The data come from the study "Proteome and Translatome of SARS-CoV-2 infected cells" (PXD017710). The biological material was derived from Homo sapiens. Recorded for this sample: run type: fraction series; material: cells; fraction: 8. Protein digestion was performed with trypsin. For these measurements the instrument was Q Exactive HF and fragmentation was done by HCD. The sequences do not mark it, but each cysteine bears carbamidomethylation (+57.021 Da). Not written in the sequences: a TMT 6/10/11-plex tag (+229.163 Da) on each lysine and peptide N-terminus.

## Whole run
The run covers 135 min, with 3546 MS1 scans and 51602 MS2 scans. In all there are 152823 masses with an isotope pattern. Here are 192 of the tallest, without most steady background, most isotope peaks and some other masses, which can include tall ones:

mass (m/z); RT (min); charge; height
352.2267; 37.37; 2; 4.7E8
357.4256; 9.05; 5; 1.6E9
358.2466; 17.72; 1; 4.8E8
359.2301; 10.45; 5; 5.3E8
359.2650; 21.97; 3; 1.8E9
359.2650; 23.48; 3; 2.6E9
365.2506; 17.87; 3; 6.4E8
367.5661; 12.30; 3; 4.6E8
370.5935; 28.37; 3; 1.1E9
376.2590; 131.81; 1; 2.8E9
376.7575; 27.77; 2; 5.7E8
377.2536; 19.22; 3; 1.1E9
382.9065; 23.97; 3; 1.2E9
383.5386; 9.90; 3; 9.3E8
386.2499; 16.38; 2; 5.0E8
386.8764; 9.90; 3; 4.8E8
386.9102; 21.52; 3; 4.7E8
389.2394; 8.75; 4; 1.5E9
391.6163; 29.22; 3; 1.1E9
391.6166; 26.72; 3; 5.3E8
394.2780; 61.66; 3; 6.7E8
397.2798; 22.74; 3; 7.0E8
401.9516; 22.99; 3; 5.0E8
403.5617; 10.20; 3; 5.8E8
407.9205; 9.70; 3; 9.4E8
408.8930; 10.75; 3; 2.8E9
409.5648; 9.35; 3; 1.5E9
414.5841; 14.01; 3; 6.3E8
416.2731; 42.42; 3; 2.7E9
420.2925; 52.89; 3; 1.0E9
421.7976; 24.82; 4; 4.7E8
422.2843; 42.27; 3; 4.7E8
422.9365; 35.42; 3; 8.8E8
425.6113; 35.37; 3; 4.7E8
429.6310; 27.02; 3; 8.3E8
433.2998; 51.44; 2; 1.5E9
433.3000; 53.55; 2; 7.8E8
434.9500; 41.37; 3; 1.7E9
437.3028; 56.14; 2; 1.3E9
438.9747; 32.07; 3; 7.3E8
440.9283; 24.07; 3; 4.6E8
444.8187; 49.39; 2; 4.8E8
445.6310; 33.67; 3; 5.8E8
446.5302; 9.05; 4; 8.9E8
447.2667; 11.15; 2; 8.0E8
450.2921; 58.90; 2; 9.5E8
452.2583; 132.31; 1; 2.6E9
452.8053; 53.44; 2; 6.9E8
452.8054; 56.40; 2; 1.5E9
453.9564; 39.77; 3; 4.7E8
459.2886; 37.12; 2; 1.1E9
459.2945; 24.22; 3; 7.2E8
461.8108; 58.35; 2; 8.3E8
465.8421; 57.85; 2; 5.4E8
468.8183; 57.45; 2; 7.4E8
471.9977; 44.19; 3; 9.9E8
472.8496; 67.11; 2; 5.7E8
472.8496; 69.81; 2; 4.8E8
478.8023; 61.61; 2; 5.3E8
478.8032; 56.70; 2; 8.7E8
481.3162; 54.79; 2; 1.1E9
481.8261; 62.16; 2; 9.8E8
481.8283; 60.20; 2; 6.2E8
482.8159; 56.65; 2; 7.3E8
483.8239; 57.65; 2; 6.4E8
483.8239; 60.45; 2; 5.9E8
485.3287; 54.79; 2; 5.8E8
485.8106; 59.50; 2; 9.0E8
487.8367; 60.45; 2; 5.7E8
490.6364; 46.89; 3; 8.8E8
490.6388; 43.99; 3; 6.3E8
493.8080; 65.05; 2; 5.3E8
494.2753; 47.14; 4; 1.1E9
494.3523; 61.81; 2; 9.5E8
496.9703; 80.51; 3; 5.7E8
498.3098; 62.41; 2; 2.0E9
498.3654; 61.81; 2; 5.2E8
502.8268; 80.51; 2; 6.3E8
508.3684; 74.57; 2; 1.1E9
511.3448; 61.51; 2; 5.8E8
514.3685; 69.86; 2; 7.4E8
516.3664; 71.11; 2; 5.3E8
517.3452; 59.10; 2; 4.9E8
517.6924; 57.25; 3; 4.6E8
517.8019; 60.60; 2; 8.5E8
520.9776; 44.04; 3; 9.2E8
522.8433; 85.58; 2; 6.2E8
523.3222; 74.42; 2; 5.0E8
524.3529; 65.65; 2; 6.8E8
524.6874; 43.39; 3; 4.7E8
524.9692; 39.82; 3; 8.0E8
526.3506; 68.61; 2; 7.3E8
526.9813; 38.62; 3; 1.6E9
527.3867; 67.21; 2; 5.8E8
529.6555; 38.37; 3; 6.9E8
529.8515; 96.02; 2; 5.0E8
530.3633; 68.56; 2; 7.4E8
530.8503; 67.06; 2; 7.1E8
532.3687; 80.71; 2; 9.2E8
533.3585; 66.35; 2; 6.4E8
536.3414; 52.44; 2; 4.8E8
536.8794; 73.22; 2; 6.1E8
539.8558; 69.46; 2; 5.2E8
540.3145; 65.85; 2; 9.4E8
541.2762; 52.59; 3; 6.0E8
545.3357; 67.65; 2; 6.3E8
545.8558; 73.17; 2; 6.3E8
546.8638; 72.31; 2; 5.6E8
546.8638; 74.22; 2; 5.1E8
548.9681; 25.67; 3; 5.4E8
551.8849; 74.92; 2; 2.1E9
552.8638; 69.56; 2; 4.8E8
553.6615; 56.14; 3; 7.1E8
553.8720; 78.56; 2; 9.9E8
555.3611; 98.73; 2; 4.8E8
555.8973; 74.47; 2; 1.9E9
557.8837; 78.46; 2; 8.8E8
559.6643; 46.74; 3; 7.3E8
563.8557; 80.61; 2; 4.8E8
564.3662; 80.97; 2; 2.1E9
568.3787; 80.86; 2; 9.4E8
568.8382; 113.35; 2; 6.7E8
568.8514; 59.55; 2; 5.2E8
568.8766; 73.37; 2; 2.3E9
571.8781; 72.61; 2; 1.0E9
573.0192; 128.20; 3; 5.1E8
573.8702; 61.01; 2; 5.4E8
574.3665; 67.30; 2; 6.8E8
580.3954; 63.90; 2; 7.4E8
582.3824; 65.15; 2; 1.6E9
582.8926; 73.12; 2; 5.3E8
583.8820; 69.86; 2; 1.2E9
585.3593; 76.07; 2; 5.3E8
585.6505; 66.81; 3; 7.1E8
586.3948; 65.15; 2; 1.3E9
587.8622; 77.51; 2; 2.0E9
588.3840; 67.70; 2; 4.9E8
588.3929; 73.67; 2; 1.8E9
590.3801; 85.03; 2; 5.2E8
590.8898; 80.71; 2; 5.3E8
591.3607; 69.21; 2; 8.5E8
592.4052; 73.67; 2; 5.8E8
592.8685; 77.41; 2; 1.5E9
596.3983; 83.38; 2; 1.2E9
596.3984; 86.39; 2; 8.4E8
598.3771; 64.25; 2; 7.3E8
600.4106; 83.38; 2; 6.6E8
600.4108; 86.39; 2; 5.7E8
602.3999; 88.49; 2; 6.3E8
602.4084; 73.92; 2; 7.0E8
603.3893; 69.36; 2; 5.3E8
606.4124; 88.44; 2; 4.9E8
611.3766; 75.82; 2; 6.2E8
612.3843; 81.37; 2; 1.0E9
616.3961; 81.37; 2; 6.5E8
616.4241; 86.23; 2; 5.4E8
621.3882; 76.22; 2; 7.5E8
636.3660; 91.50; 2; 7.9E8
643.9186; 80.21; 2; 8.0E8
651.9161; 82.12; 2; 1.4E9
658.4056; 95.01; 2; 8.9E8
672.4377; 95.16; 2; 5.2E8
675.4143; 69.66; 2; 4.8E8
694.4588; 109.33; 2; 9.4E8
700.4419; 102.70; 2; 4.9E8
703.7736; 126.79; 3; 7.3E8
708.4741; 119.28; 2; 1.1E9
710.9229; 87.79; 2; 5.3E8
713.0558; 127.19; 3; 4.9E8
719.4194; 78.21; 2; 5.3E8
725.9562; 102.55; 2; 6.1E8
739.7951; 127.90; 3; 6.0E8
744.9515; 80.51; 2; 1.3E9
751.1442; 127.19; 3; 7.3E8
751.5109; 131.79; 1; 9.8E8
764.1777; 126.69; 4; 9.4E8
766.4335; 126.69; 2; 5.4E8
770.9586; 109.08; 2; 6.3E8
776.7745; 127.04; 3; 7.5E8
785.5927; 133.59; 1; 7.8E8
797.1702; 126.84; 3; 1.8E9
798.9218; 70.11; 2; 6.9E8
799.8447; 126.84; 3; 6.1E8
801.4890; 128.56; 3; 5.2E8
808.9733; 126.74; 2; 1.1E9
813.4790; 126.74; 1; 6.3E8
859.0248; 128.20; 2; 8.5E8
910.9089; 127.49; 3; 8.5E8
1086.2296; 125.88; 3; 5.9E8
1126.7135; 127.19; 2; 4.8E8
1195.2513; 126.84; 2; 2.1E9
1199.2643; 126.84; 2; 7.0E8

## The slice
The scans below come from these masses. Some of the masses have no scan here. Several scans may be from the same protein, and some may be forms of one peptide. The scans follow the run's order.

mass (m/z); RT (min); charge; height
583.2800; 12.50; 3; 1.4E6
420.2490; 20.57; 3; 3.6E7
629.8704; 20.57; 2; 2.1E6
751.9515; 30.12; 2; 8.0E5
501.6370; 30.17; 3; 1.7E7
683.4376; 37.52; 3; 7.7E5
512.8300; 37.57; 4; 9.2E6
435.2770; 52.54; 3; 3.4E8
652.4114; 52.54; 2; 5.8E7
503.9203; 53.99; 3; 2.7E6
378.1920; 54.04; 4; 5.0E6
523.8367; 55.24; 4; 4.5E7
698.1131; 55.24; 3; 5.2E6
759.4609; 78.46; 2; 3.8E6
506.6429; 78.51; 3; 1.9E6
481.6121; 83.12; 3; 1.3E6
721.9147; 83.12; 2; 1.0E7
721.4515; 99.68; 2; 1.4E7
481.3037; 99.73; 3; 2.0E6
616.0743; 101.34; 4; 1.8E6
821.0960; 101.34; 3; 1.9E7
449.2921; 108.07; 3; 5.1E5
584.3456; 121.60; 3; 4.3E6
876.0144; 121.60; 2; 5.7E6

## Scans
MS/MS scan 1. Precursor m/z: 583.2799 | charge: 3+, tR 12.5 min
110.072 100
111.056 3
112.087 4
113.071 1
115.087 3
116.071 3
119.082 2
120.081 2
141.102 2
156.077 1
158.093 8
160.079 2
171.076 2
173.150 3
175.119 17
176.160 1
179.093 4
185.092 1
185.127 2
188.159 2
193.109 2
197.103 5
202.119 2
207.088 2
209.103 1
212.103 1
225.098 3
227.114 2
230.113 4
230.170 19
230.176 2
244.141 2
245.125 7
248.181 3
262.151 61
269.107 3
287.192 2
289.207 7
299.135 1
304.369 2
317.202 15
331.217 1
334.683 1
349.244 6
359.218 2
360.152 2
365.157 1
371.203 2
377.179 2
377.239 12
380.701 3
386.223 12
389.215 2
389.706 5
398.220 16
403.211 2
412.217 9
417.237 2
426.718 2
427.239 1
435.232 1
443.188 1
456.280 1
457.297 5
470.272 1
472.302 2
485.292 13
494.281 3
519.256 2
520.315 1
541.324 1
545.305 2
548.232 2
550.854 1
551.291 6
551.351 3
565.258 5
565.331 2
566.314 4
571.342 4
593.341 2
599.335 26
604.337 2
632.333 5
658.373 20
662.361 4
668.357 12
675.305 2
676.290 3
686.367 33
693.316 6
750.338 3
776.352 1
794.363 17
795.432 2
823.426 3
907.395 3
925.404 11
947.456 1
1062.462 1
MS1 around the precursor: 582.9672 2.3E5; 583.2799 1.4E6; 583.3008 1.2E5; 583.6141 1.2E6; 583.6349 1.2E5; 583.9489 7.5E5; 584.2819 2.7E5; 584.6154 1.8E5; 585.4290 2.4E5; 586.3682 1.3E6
Top hit: SS(-18.01)VNSHMTQSTDSR 0.85
Source protein: CDKN2A-interacting protein (CDKN2AIP, Q9NXV6)
Fragment ions:
175.119,y1
262.151,y2
377.179,y3
565.258,y5
693.316,y6
794.363,y7
925.404,y8
1062.462,y9
317.202,b1
386.223,b2
485.292,b3
599.335,b4
686.367,b5
823.426,b6
412.217,b6++
158.093,y1-NH3
244.141,y2-H2O
245.125,y2-NH3
360.152,y3-NH3
548.232,y5-NH3
675.305,y6-H2O
676.290,y6-NH3
776.352,y7-H2O
907.395,y8-H2O
668.357,b5-H2O
403.211,b6-H2O++
519.256,b8-H2O++
289.207,a1
457.297,a3
571.342,a4
658.373,a5
795.432,a6
197.103,int SH-CO
202.119,int TQ-CO
207.088,int SH-H2O
212.103,int TQ-H2O
225.098,int SH
230.113,int TQ
269.107,int HM
110.072,Imm-H
112.087,Imm-R-NH3
230.170,whole tag

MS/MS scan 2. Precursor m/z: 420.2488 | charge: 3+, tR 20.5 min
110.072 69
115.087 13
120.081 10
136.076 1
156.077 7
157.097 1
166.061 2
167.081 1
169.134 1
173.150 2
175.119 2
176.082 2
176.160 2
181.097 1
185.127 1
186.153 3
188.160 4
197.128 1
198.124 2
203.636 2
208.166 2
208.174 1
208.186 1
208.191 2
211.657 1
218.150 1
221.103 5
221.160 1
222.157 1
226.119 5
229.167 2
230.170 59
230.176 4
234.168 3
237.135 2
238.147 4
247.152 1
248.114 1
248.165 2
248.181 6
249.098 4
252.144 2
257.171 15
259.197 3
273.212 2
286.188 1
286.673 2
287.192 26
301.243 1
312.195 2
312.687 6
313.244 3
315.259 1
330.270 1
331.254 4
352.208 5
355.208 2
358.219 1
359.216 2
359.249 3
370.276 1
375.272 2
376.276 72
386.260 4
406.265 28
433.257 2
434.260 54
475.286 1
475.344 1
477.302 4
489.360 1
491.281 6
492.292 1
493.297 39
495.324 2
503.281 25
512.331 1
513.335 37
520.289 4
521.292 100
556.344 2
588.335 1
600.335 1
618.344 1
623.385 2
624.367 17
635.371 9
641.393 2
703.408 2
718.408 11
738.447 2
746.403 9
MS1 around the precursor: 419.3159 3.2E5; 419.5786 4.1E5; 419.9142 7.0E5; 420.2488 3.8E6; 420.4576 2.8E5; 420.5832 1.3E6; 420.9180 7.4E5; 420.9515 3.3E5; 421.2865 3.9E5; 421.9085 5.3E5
Top hit: GFSPQHK 0.99
Source protein: Protein phosphatase 3 catalytic subunit alpha (PPP3CA, Q08209)
Fragment ions:
376.276,y1
513.335,y2
257.171,y2++
641.393,y3
738.447,y4
287.192,b1
434.260,b2
521.292,b3
618.344,b4
746.403,b5
359.249,y1-NH3
495.324,y2-H2O
623.385,y3-H2O
624.367,y3-NH3
312.687,y3-NH3++
503.281,b3-H2O
600.335,b4-H2O
259.197,a1
406.265,a2
493.297,a3
718.408,a5
198.124,int PQ-CO
226.119,int PQ
110.072,Imm-H
120.081,Imm-F
230.170,whole tag

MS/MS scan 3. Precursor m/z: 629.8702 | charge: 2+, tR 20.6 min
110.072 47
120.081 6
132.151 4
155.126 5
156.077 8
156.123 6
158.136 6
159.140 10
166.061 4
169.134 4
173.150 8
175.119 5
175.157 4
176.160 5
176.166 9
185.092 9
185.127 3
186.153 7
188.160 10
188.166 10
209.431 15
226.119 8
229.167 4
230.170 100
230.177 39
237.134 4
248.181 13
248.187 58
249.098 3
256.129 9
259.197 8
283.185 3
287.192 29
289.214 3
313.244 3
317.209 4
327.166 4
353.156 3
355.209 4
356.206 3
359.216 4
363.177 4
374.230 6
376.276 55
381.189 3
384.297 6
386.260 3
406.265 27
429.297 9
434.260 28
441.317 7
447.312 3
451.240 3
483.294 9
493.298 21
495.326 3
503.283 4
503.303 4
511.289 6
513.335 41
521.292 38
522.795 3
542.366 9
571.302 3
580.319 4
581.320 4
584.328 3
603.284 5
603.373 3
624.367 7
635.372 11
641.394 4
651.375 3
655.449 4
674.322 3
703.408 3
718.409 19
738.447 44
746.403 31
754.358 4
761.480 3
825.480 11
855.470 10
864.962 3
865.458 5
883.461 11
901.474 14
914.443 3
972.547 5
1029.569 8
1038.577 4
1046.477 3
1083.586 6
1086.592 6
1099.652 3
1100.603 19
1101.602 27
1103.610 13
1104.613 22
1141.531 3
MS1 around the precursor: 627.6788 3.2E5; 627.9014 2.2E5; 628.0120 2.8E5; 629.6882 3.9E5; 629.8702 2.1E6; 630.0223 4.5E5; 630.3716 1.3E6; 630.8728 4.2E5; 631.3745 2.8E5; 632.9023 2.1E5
Same neutral mass as scan 2, at another charge and at about the same time. Recurring here: that scan's b1, b2, b3, b5, y1, y2, y3 and y4.
Top hit: GFSPQHK 0.99
Source protein: Protein phosphatase 3 catalytic subunit alpha (PPP3CA, Q08209)
Fragment ions:
376.276,y1
513.335,y2
641.394,y3
738.447,y4
825.480,y5
972.547,y6
287.192,b1
434.260,b2
521.292,b3
746.403,b5
883.461,b6
495.326,y2-H2O
624.367,y3-NH3
503.283,b3-H2O
865.458,b6-H2O
259.197,a1
406.265,a2
493.298,a3
718.409,a5
855.470,a6
363.177,int PQH
110.072,Imm-H
120.081,Imm-F
230.170,whole tag

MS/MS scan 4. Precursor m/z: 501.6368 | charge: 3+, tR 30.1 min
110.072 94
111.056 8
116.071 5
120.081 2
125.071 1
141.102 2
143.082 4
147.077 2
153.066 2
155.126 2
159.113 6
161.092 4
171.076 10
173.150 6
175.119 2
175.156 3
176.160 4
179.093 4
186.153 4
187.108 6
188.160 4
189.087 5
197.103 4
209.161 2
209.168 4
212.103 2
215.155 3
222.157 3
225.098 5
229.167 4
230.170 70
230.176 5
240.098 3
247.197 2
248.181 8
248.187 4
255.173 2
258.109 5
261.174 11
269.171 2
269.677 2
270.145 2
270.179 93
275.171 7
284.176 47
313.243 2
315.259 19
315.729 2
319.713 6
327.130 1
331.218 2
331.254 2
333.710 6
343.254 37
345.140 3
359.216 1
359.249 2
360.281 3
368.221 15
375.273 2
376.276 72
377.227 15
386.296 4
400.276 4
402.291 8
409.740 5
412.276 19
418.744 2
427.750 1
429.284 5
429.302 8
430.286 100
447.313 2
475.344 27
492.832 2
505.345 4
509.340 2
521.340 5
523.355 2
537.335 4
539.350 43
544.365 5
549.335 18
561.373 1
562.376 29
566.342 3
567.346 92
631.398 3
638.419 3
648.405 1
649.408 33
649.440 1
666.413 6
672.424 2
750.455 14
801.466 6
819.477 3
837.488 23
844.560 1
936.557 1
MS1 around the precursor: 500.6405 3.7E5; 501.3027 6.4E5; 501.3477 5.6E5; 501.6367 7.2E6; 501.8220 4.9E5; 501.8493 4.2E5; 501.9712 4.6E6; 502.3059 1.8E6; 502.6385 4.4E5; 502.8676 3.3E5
Top hit: ISHVSTSSVK 0.99
Source protein: Phosphatidylinositol 3,4,5-trisphosphate 5-phosphatase 2 (INPPL1, O15357)
Fragment ions:
376.276,y1
475.344,y2
562.376,y3
649.408,y4
750.455,y5
837.488,y6
936.557,y7
343.254,b1
430.286,b2
567.346,b3
284.176,b3++
666.413,b4
333.710,b4++
377.227,b5++
427.750,b6++
359.249,y1-NH3
544.365,y3-H2O
631.398,y4-H2O
819.477,y6-H2O
412.276,b2-H2O
549.335,b3-H2O
275.171,b3-H2O++
648.405,b4-H2O
368.221,b5-H2O++
418.744,b6-H2O++
315.259,a1
402.291,a2
539.350,a3
638.419,a4
159.113,int VS-CO
161.092,int ST-CO
171.076,int ST-H2O
187.108,int VS
189.087,int ST
197.103,int SH-CO
225.098,int SH
110.072,Imm-H
230.170,whole tag

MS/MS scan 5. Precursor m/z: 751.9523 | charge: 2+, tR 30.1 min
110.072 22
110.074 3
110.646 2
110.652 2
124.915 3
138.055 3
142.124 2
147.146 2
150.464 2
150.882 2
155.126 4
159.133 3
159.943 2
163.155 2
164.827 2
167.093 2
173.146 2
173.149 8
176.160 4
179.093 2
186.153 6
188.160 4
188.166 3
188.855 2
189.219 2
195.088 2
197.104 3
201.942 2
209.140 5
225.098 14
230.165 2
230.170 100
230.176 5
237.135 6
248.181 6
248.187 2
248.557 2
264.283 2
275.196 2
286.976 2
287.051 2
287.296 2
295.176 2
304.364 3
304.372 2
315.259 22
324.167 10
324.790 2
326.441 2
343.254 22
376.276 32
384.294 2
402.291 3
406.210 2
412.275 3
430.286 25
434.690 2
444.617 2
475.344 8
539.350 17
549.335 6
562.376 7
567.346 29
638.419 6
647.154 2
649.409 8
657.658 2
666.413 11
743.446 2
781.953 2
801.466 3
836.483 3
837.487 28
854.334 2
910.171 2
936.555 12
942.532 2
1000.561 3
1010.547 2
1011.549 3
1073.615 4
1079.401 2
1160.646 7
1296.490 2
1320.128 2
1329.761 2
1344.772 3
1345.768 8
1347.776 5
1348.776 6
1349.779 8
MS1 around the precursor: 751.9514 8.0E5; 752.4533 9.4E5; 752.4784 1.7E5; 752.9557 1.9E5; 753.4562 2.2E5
The same neutral mass as scan 4, in a different charge state and at about the same time. Recurring here: scan 4's b3, b4, y1, y2, y3, y4, y6 and y7.
Top hit: ISHVSTSSVK 0.99
Source protein: Phosphatidylinositol 3,4,5-trisphosphate 5-phosphatase 2 (INPPL1, O15357)
Fragment ions:
376.276,y1
475.344,y2
562.376,y3
649.409,y4
837.487,y6
936.555,y7
1073.615,y8
1160.646,y9
343.254,b1
430.286,b2
567.346,b3
666.413,b4
412.275,b2-H2O
549.335,b3-H2O
836.483,b6-H2O
1010.547,b8-H2O
315.259,a1
402.291,a2
539.350,a3
638.419,a4
197.104,int SH-CO
209.140,int HV-CO
225.098,int SH
237.135,int HV
324.167,int SHV
110.072,Imm-H
230.170,whole tag
1011.549,b8-H2O isotope

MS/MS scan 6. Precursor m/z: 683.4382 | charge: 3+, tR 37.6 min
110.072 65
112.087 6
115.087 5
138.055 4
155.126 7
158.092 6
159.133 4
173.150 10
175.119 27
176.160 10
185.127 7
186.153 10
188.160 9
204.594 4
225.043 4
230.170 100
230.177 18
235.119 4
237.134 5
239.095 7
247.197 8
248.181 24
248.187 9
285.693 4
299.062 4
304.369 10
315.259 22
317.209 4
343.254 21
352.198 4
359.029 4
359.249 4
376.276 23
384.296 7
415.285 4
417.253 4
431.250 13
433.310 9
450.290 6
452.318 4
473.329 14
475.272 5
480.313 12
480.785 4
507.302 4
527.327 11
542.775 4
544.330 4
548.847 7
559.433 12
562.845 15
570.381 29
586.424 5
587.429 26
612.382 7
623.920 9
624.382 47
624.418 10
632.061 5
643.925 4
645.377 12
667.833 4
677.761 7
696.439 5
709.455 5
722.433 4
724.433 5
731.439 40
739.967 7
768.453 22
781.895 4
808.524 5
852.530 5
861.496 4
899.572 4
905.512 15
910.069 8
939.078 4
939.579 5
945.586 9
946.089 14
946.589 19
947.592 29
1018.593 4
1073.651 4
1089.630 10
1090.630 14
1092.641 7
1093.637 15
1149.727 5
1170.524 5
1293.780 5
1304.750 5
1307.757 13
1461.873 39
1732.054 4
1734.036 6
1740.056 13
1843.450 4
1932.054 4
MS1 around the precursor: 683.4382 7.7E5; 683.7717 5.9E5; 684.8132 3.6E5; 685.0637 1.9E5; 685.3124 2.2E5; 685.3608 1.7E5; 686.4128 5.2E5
Top hit: KPASGPGAVVRPPK 0.99
Source protein: RNA exonuclease 4 (REXO4, Q9GZR2)
Fragment ions:
376.276,y1
473.329,y2
570.381,y3
285.693,y3++
1149.727,y9
1293.780,y11
1461.873,y13
731.439,y13++
587.429,b1
899.572,b5
450.290,b5++
527.327,b7++
562.845,b8++
612.382,b9++
739.967,b11++
359.249,y1-NH3
709.455,y4-NH3
808.524,y5-NH3
722.433,y13-H2O++
559.433,a1
677.761,precursor-NH3+++
112.087,Imm-R-NH3
230.170,whole tag

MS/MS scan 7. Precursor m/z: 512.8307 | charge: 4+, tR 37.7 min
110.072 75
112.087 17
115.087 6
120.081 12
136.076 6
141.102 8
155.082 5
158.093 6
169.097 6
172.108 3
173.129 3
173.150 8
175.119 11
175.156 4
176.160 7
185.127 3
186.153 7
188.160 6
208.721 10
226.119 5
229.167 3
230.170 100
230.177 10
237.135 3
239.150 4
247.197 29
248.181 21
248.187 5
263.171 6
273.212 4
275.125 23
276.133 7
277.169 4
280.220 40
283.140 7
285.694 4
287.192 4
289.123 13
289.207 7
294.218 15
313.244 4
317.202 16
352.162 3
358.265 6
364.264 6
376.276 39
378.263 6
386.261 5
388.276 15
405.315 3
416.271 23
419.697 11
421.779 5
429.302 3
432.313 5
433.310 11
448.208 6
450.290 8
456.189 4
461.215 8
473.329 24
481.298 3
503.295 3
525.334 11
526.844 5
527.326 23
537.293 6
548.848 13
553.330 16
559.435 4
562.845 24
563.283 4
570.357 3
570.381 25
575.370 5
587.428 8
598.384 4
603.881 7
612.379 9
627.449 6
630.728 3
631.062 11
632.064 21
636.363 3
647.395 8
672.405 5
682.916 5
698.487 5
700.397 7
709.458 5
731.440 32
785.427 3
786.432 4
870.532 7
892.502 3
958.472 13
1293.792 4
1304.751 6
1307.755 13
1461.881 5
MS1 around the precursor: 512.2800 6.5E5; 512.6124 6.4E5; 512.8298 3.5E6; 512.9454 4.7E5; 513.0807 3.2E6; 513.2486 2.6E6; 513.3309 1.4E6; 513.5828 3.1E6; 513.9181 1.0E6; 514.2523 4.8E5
The same neutral mass as scan 6, at another charge and at about the same time. Recurring here: scan 6's b9++, y1, y2, y3, y3++, y11, y13 and y13++.
Top hit: KPASGPGAVVRPPK 0.99
Source protein: RNA exonuclease 4 (REXO4, Q9GZR2)
Fragment ions:
376.276,y1
473.329,y2
570.381,y3
285.694,y3++
526.844,y8++
575.370,y9++
603.881,y10++
1293.792,y11
647.395,y11++
682.916,y12++
1461.881,y13
731.440,y13++
587.428,b1
294.218,b1++
378.263,b3++
421.779,b4++
450.290,b5++
527.326,b7++
562.845,b8++
612.379,b9++
358.265,y1-H2O
709.458,y4-NH3
559.435,a1
226.119,int PGA
283.140,int GPGA
112.087,Imm-R-NH3
230.170,whole tag

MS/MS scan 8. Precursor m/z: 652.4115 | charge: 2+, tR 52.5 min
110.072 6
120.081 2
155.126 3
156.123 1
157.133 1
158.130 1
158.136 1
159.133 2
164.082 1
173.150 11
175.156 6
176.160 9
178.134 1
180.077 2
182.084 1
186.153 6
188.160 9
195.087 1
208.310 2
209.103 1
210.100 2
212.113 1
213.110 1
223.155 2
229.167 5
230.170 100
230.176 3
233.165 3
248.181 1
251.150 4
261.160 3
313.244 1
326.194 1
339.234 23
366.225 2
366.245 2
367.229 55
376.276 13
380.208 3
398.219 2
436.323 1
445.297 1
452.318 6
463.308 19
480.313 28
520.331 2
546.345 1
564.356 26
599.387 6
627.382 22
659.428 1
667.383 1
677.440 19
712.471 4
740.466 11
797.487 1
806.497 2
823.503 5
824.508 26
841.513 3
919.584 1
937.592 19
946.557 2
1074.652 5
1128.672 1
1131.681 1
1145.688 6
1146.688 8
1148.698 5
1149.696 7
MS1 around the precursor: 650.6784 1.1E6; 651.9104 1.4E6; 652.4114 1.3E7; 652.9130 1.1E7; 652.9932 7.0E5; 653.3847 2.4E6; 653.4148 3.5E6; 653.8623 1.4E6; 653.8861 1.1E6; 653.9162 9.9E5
Top hit: HLFLTSK 0.99
Source protein: Obg-like ATPase 1 (OLA1, Q9NTK5)
Fragment ions:
376.276,y1
463.308,y2
564.356,y3
677.440,y4
824.508,y5
937.592,y6
367.229,b1
480.313,b2
627.382,b3
740.466,b4
841.513,b5
445.297,y2-H2O
546.345,y3-H2O
659.428,y4-H2O
806.497,y5-H2O
919.584,y6-H2O
823.503,b5-H2O
339.234,a1
452.318,a2
599.387,a3
712.471,a4
233.165,int LF-CO
261.160,int LF
110.072,Imm-H
120.081,Imm-F
230.170,whole tag

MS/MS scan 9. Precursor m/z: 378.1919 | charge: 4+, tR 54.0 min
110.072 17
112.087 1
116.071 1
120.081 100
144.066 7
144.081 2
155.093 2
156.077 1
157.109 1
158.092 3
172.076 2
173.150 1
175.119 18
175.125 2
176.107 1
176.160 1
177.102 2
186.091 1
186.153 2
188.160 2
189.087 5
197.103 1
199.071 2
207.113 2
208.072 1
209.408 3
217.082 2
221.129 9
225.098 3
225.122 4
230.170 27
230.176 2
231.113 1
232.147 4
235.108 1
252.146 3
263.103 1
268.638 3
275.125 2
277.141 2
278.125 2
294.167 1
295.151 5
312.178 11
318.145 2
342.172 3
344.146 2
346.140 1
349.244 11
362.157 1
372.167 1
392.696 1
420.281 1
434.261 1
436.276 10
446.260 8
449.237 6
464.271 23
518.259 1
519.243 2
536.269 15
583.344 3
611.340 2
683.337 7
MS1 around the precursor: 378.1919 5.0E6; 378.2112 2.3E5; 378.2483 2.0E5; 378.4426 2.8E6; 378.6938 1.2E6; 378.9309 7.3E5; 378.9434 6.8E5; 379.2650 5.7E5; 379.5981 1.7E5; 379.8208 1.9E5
Top hit: FSFDTFSHHR 0.99
Source protein: Aldehyde dehydrogenase family 3 member B1 (ALDH3B1, P43353)
Fragment ions:
175.119,y1
312.178,y2
449.237,y3
225.122,y3++
536.269,y4
268.638,y4++
683.337,y5
342.172,y5++
392.696,y6++
464.271,b2
611.340,b3
157.109,y1-H2O
158.092,y1-NH3
294.167,y2-H2O
295.151,y2-NH3
518.259,y4-H2O
519.243,y4-NH3
446.260,b2-H2O
349.244,a1
436.276,a2
583.344,a3
189.087,int DT-CO
197.103,int SH-CO
199.071,int DT-H2O
207.113,int SF-CO
217.082,int DT
225.098,int SH
235.108,int SF
263.103,int FD
275.125,int HH
344.146,int SHH-H2O
362.157,int SHH
372.167,int FSH
110.072,Imm-H
112.087,Imm-R-NH3
120.081,Imm-F
230.170,whole tag

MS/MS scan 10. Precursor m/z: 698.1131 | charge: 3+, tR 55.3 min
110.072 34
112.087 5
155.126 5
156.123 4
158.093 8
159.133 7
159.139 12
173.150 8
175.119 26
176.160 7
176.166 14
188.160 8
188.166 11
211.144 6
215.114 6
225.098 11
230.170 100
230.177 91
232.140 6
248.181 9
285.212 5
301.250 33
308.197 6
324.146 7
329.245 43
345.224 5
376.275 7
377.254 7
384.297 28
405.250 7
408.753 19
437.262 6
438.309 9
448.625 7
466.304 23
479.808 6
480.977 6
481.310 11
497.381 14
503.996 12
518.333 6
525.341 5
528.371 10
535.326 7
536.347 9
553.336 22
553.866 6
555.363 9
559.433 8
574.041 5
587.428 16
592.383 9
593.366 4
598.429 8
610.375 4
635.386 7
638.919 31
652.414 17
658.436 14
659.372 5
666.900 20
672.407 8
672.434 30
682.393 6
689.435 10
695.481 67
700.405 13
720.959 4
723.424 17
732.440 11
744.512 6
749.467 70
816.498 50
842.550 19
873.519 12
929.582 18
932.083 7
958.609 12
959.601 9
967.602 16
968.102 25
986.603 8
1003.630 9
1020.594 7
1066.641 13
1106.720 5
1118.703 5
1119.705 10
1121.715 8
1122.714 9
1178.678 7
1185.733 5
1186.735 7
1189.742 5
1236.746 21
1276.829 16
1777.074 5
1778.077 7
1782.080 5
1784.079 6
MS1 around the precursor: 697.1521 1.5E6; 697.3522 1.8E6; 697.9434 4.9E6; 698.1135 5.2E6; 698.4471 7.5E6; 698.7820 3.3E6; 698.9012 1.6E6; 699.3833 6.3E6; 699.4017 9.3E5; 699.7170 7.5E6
Top hit: KGGDGIKPPPIIGR 0.99
Source protein: Obg-like ATPase 1 (OLA1, Q9NTK5)
Fragment ions:
175.119,y1
232.140,y2
345.224,y3
555.363,y5
652.414,y6
749.467,y7
1106.720,y8
553.866,y8++
1276.829,y10
638.919,y10++
587.428,b1
816.498,b4
408.753,b4++
873.519,b5
437.262,b5++
986.603,b6
672.434,b7++
720.959,b8++
959.601,b13++
158.093,y1-NH3
215.114,y2-NH3
635.386,y6-NH3
732.440,y7-NH3
559.433,a1
958.609,a6
308.197,int PPI
405.250,int PPPI
518.333,int PPPII
528.371,int GIK
112.087,Imm-R-NH3
230.170,whole tag

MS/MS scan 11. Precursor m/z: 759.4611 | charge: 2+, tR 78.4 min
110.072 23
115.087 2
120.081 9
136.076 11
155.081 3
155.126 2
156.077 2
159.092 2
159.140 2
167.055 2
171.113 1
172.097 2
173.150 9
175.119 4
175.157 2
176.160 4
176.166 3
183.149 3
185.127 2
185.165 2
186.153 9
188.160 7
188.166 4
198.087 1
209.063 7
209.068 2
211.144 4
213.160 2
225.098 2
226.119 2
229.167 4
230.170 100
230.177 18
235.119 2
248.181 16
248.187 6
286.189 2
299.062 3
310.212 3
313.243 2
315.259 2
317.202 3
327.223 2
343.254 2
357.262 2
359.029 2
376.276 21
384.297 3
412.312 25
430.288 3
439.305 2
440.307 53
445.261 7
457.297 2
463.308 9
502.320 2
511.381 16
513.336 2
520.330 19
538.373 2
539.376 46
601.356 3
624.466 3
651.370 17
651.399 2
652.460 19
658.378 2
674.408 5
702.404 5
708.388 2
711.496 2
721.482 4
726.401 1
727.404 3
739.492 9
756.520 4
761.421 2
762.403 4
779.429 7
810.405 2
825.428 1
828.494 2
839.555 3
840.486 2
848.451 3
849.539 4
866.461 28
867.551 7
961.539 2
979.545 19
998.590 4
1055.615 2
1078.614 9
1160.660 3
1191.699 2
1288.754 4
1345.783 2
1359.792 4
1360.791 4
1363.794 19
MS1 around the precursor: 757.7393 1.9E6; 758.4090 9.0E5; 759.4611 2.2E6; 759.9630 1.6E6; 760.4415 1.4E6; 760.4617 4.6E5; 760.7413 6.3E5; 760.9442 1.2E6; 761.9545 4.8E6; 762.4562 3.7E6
Top hit: PLVISQMGSK 0.99
Source protein: RNA exonuclease 4 (REXO4, Q9GZR2)
Fragment ions:
376.276,y1
463.308,y2
520.330,y3
651.370,y4
779.429,y5
866.461,y6
979.545,y7
1078.614,y8
1191.699,y9
327.223,b1
440.307,b2
539.376,b3
652.460,b4
739.492,b5
867.551,b6
998.590,b7
1055.615,b8
502.320,y3-H2O
761.421,y5-H2O
762.403,y5-NH3
848.451,y6-H2O
961.539,y7-H2O
721.482,b5-H2O
849.539,b6-H2O
412.312,a2
511.381,a3
624.466,a4
711.496,a5
839.555,a6
185.165,int LV-CO
213.160,int LV
230.170,whole tag

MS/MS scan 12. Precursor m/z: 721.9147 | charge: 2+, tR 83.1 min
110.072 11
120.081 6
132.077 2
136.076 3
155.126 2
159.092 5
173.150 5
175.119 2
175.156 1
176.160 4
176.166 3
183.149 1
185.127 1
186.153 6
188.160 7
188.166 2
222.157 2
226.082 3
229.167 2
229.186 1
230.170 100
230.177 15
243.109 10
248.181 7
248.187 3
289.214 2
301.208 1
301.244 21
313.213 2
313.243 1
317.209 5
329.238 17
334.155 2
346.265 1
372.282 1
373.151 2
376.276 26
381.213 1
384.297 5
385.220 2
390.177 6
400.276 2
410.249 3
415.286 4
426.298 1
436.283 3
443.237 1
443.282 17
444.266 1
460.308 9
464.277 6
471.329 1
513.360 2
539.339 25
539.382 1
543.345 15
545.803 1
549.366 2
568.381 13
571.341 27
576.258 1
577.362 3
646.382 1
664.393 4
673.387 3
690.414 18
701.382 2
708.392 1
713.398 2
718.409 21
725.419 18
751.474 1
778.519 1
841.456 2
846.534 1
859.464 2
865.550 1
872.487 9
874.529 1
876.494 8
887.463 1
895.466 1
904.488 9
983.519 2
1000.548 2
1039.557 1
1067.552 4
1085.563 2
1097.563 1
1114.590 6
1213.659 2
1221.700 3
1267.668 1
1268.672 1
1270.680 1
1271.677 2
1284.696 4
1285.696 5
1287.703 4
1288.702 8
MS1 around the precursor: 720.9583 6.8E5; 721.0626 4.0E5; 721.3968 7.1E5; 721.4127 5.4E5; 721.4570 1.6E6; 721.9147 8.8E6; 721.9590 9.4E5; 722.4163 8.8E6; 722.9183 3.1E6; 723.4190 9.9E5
Top hit: VNQFWYK 0.99
Source protein: Crooked neck-like protein 1 (CRNKL1, Q9BZJ0)
Fragment ions:
376.276,y1
539.339,y2
725.419,y3
872.487,y4
1000.548,y5
1114.590,y6
329.238,b1
443.282,b2
571.341,b3
718.409,b4
904.488,b5
1067.552,b6
708.392,y3-NH3
983.519,y5-NH3
1097.563,y6-NH3
701.382,b4-NH3
887.463,b5-NH3
301.244,a1
415.286,a2
543.345,a3
690.414,a4
876.494,a5
1039.557,a6
713.398,precursor-NH3++
243.109,int NQ
334.155,int FW
390.177,int NQF
576.258,int NQFW
120.081,Imm-F
136.076,Imm-Y
159.092,Imm-W
230.170,whole tag

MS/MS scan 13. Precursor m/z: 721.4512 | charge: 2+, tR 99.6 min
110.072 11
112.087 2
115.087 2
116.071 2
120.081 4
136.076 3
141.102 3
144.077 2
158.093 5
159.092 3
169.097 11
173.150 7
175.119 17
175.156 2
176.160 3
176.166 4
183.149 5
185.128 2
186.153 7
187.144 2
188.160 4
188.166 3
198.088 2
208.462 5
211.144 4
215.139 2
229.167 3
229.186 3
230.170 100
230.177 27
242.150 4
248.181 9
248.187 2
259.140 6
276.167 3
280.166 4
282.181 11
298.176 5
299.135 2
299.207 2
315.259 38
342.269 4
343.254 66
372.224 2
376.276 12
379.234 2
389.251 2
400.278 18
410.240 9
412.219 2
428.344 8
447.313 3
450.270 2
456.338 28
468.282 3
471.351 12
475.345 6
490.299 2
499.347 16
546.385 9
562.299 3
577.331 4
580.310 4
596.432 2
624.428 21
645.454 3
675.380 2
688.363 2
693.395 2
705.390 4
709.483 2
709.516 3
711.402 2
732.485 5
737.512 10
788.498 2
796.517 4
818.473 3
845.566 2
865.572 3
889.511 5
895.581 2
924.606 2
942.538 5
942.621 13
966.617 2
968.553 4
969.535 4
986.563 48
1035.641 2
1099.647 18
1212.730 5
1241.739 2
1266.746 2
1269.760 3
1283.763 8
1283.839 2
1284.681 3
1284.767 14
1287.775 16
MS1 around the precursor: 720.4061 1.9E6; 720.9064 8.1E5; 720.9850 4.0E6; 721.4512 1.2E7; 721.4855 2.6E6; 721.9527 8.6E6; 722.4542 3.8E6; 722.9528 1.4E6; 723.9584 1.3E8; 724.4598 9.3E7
Top hit: LLPALQSTITR 0.99
Source protein: Aldehyde dehydrogenase family 3 member B1 (ALDH3B1, P43353) (or a close relative)
Fragment ions:
175.119,y1
276.167,y2
389.251,y3
490.299,y4
577.331,y5
705.390,y6
818.473,y7
889.511,y8
986.563,y9
1099.647,y10
343.254,b1
456.338,b2
624.428,b4
737.512,b5
865.572,b6
158.093,y1-NH3
259.140,y2-NH3
372.224,y3-NH3
280.166,y5-H2O++
688.363,y6-NH3
968.553,y9-H2O
969.535,y9-NH3
1035.641,b8-H2O
315.259,a1
428.344,a2
596.432,a4
709.516,a5
282.181,int LPA
410.240,int PALQ
112.087,Imm-R-NH3
230.170,whole tag

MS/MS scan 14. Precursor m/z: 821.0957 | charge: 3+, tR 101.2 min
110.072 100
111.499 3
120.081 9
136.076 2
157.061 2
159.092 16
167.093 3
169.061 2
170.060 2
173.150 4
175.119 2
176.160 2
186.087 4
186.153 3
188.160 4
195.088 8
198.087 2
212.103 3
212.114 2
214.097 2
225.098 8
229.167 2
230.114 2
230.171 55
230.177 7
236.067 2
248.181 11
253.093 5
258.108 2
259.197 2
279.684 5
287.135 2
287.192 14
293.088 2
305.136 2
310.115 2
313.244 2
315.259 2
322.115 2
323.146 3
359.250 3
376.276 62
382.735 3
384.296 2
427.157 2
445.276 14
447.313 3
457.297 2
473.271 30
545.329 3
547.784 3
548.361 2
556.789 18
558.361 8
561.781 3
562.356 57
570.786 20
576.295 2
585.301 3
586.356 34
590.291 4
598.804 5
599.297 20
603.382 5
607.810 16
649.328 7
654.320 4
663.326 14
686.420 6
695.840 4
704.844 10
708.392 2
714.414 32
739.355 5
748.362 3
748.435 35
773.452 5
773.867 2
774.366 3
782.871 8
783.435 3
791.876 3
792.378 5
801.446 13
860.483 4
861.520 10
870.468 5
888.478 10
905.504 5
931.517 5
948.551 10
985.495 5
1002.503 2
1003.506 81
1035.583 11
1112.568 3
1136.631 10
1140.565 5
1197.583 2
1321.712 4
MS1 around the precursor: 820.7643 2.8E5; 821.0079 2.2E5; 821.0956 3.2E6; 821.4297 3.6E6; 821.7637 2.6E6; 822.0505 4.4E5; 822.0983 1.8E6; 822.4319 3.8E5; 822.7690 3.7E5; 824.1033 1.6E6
Top hit: GWLQSSDHGQTSSLWWK 0.99
Source protein: p53 apoptosis effector related to PMP-22 (PERP, Q96FX8)
Fragment ions:
376.276,y1
562.356,y2
748.435,y3
861.520,y4
948.551,y5
1035.583,y6
1136.631,y7
1321.712,y9
287.192,b1
473.271,b2
586.356,b3
714.414,b4
801.446,b5
888.478,b6
1003.506,b7
1140.565,b8
570.786,b8++
1197.583,b9
599.297,b9++
663.326,b10++
359.250,y1-NH3
545.329,y2-NH3
931.517,y5-NH3
783.435,b5-H2O
870.468,b6-H2O
985.495,b7-H2O
561.781,b8-H2O++
590.291,b9-H2O++
654.320,b10-H2O++
704.844,b11-H2O++
748.362,b12-H2O++
791.876,b13-H2O++
259.197,a1
445.276,a2
558.361,a3
686.420,a4
773.452,a5
860.483,a6
1112.568,a8
167.093,int HG-CO
186.087,int GQ
195.088,int HG
212.103,int QT-H2O
225.098,int DH-CO
230.114,int QT
253.093,int DH
287.135,int GQT
310.115,int DHG
323.146,int HGQ
427.157,int SSDH
110.072,Imm-H
159.092,Imm-W
230.171,whole tag
792.378,b13-H2O++ isotope

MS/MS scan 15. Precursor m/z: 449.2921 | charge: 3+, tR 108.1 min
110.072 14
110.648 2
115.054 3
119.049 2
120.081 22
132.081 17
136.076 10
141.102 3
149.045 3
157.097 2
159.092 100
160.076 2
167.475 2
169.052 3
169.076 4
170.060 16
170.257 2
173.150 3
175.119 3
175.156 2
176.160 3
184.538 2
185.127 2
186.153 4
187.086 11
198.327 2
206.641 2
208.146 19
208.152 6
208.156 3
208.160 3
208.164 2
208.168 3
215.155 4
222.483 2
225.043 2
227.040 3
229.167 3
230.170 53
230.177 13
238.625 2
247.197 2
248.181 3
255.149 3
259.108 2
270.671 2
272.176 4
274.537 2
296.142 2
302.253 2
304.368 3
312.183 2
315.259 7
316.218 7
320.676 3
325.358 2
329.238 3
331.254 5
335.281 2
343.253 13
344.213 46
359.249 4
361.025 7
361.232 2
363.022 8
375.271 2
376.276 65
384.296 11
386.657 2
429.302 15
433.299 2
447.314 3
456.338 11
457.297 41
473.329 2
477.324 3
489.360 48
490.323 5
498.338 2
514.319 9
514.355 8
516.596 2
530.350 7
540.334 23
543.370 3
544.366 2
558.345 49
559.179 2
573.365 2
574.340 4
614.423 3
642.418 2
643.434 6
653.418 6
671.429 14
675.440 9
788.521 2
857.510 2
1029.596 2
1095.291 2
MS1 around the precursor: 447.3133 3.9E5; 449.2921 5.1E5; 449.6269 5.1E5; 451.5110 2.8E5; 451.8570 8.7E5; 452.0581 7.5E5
Top hit: NITLWLK 0.99
Source protein: Crooked neck-like protein 1 (CRNKL1, Q9BZJ0)
Fragment ions:
376.276,y1
489.360,y2
675.440,y3
788.521,y4
344.213,b1
457.297,b2
558.345,b3
671.429,b4
857.510,b5
359.249,y1-NH3
540.334,b3-H2O
653.418,b4-H2O
316.218,a1
429.302,a2
530.350,a3
643.434,a4
159.092,Imm-W
230.170,whole tag

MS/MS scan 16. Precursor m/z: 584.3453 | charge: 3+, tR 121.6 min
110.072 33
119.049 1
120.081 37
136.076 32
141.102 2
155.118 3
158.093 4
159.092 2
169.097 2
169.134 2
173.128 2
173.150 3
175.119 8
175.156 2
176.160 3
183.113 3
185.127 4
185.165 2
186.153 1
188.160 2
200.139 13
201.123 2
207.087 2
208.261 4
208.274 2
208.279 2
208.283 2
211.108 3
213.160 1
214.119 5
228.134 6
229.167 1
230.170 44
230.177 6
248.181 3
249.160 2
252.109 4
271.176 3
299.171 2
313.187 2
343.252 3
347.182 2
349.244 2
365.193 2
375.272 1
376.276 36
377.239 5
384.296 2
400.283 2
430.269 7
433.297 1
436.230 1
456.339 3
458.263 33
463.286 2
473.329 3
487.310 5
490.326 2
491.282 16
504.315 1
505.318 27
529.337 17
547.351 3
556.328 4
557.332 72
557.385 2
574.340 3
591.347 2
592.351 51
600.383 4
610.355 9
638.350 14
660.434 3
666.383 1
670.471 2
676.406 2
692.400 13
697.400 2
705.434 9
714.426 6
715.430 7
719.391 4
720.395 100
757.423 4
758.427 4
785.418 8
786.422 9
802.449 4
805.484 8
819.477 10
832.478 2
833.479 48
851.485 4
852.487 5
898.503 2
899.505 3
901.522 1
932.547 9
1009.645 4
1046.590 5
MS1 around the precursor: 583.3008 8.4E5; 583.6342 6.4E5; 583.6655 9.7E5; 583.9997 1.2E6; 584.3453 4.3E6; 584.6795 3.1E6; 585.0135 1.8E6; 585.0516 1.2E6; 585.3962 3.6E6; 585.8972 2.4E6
Top hit: PMVYLVNLSEK 0.99
Source protein: Obg-like ATPase 1 (OLA1, Q9NTK5)
Fragment ions:
376.276,y1
505.318,y2
592.351,y3
705.434,y4
819.477,y5
458.263,b2
557.332,b3
720.395,b4
833.479,b5
932.547,b6
1046.590,b7
487.310,y2-H2O
574.340,y3-H2O
802.449,y5-NH3
901.522,y6-NH3
430.269,a2
529.337,a3
692.400,a4
805.484,a5
173.128,int LS-CO
183.113,int LS-H2O
185.165,int LV-CO
200.139,int NL-CO
201.123,int LS
213.160,int LV
214.119,int VN
228.134,int NL
136.076,Imm-Y
230.170,whole tag

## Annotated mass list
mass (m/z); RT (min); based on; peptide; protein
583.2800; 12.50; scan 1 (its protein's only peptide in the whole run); SS(-18.01)VNSHMTQSTDSR; CDKN2AIP (rests on one peptide)
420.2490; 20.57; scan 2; GFSPQHK; PPP3CA
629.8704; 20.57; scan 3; GFSPQHK; PPP3CA
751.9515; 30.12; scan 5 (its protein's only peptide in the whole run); ISHVSTSSVK; INPPL1 (rests on one peptide)
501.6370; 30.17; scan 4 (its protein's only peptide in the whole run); ISHVSTSSVK; INPPL1 (rests on one peptide)
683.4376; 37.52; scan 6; KPASGPGAVVRPPK; REXO4
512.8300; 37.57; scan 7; KPASGPGAVVRPPK; REXO4
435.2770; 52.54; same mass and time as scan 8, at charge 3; HLFLTSK; OLA1
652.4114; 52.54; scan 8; HLFLTSK; OLA1
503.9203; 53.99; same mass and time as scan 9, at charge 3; FSFDTFSHHR; ALDH3B1
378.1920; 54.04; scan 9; FSFDTFSHHR; ALDH3B1
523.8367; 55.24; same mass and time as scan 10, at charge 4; KGGDGIKPPPIIGR; OLA1
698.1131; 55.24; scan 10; KGGDGIKPPPIIGR; OLA1
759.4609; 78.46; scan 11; PLVISQMGSK; REXO4
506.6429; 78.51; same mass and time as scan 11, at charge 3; PLVISQMGSK; REXO4
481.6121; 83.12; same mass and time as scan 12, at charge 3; VNQFWYK; CRNKL1
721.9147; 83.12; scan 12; VNQFWYK; CRNKL1
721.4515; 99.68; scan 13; LLPALQSTITR; ALDH3B1 (or a close relative)
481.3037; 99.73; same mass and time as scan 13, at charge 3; LLPALQSTITR; ALDH3B1 (or a close relative)
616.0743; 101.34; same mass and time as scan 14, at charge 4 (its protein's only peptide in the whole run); GWLQSSDHGQTSSLWWK; PERP (rests on one peptide)
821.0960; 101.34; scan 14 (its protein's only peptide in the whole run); GWLQSSDHGQTSSLWWK; PERP (rests on one peptide)
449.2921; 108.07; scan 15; NITLWLK; CRNKL1
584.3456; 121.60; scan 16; PMVYLVNLSEK; OLA1
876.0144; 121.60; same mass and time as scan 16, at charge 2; PMVYLVNLSEK; OLA1

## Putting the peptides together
- Scans 6, 7 and 11: 2 peptides of RNA exonuclease 4 (REXO4, Q9GZR2). These scans cover residues 48-61 and 88-97 of its 422 residues.
- Scans 8, 10 and 16: 3 peptides of Obg-like ATPase 1 (OLA1, Q9NTK5). These scans cover residues 5-18 and 217-234 of its 396 residues.
- Scans 9 and 13: 2 peptides of Aldehyde dehydrogenase family 3 member B1 (ALDH3B1, P43353). These scans cover residues 260-270 and 417-426 of its 468 residues. 1 of the peptides could also come from a close relative.
- Scans 12 and 15: 2 peptides of Crooked neck-like protein 1 (CRNKL1, Q9BZJ0). These scans cover residues 275-281 and 309-315 of its 848 residues.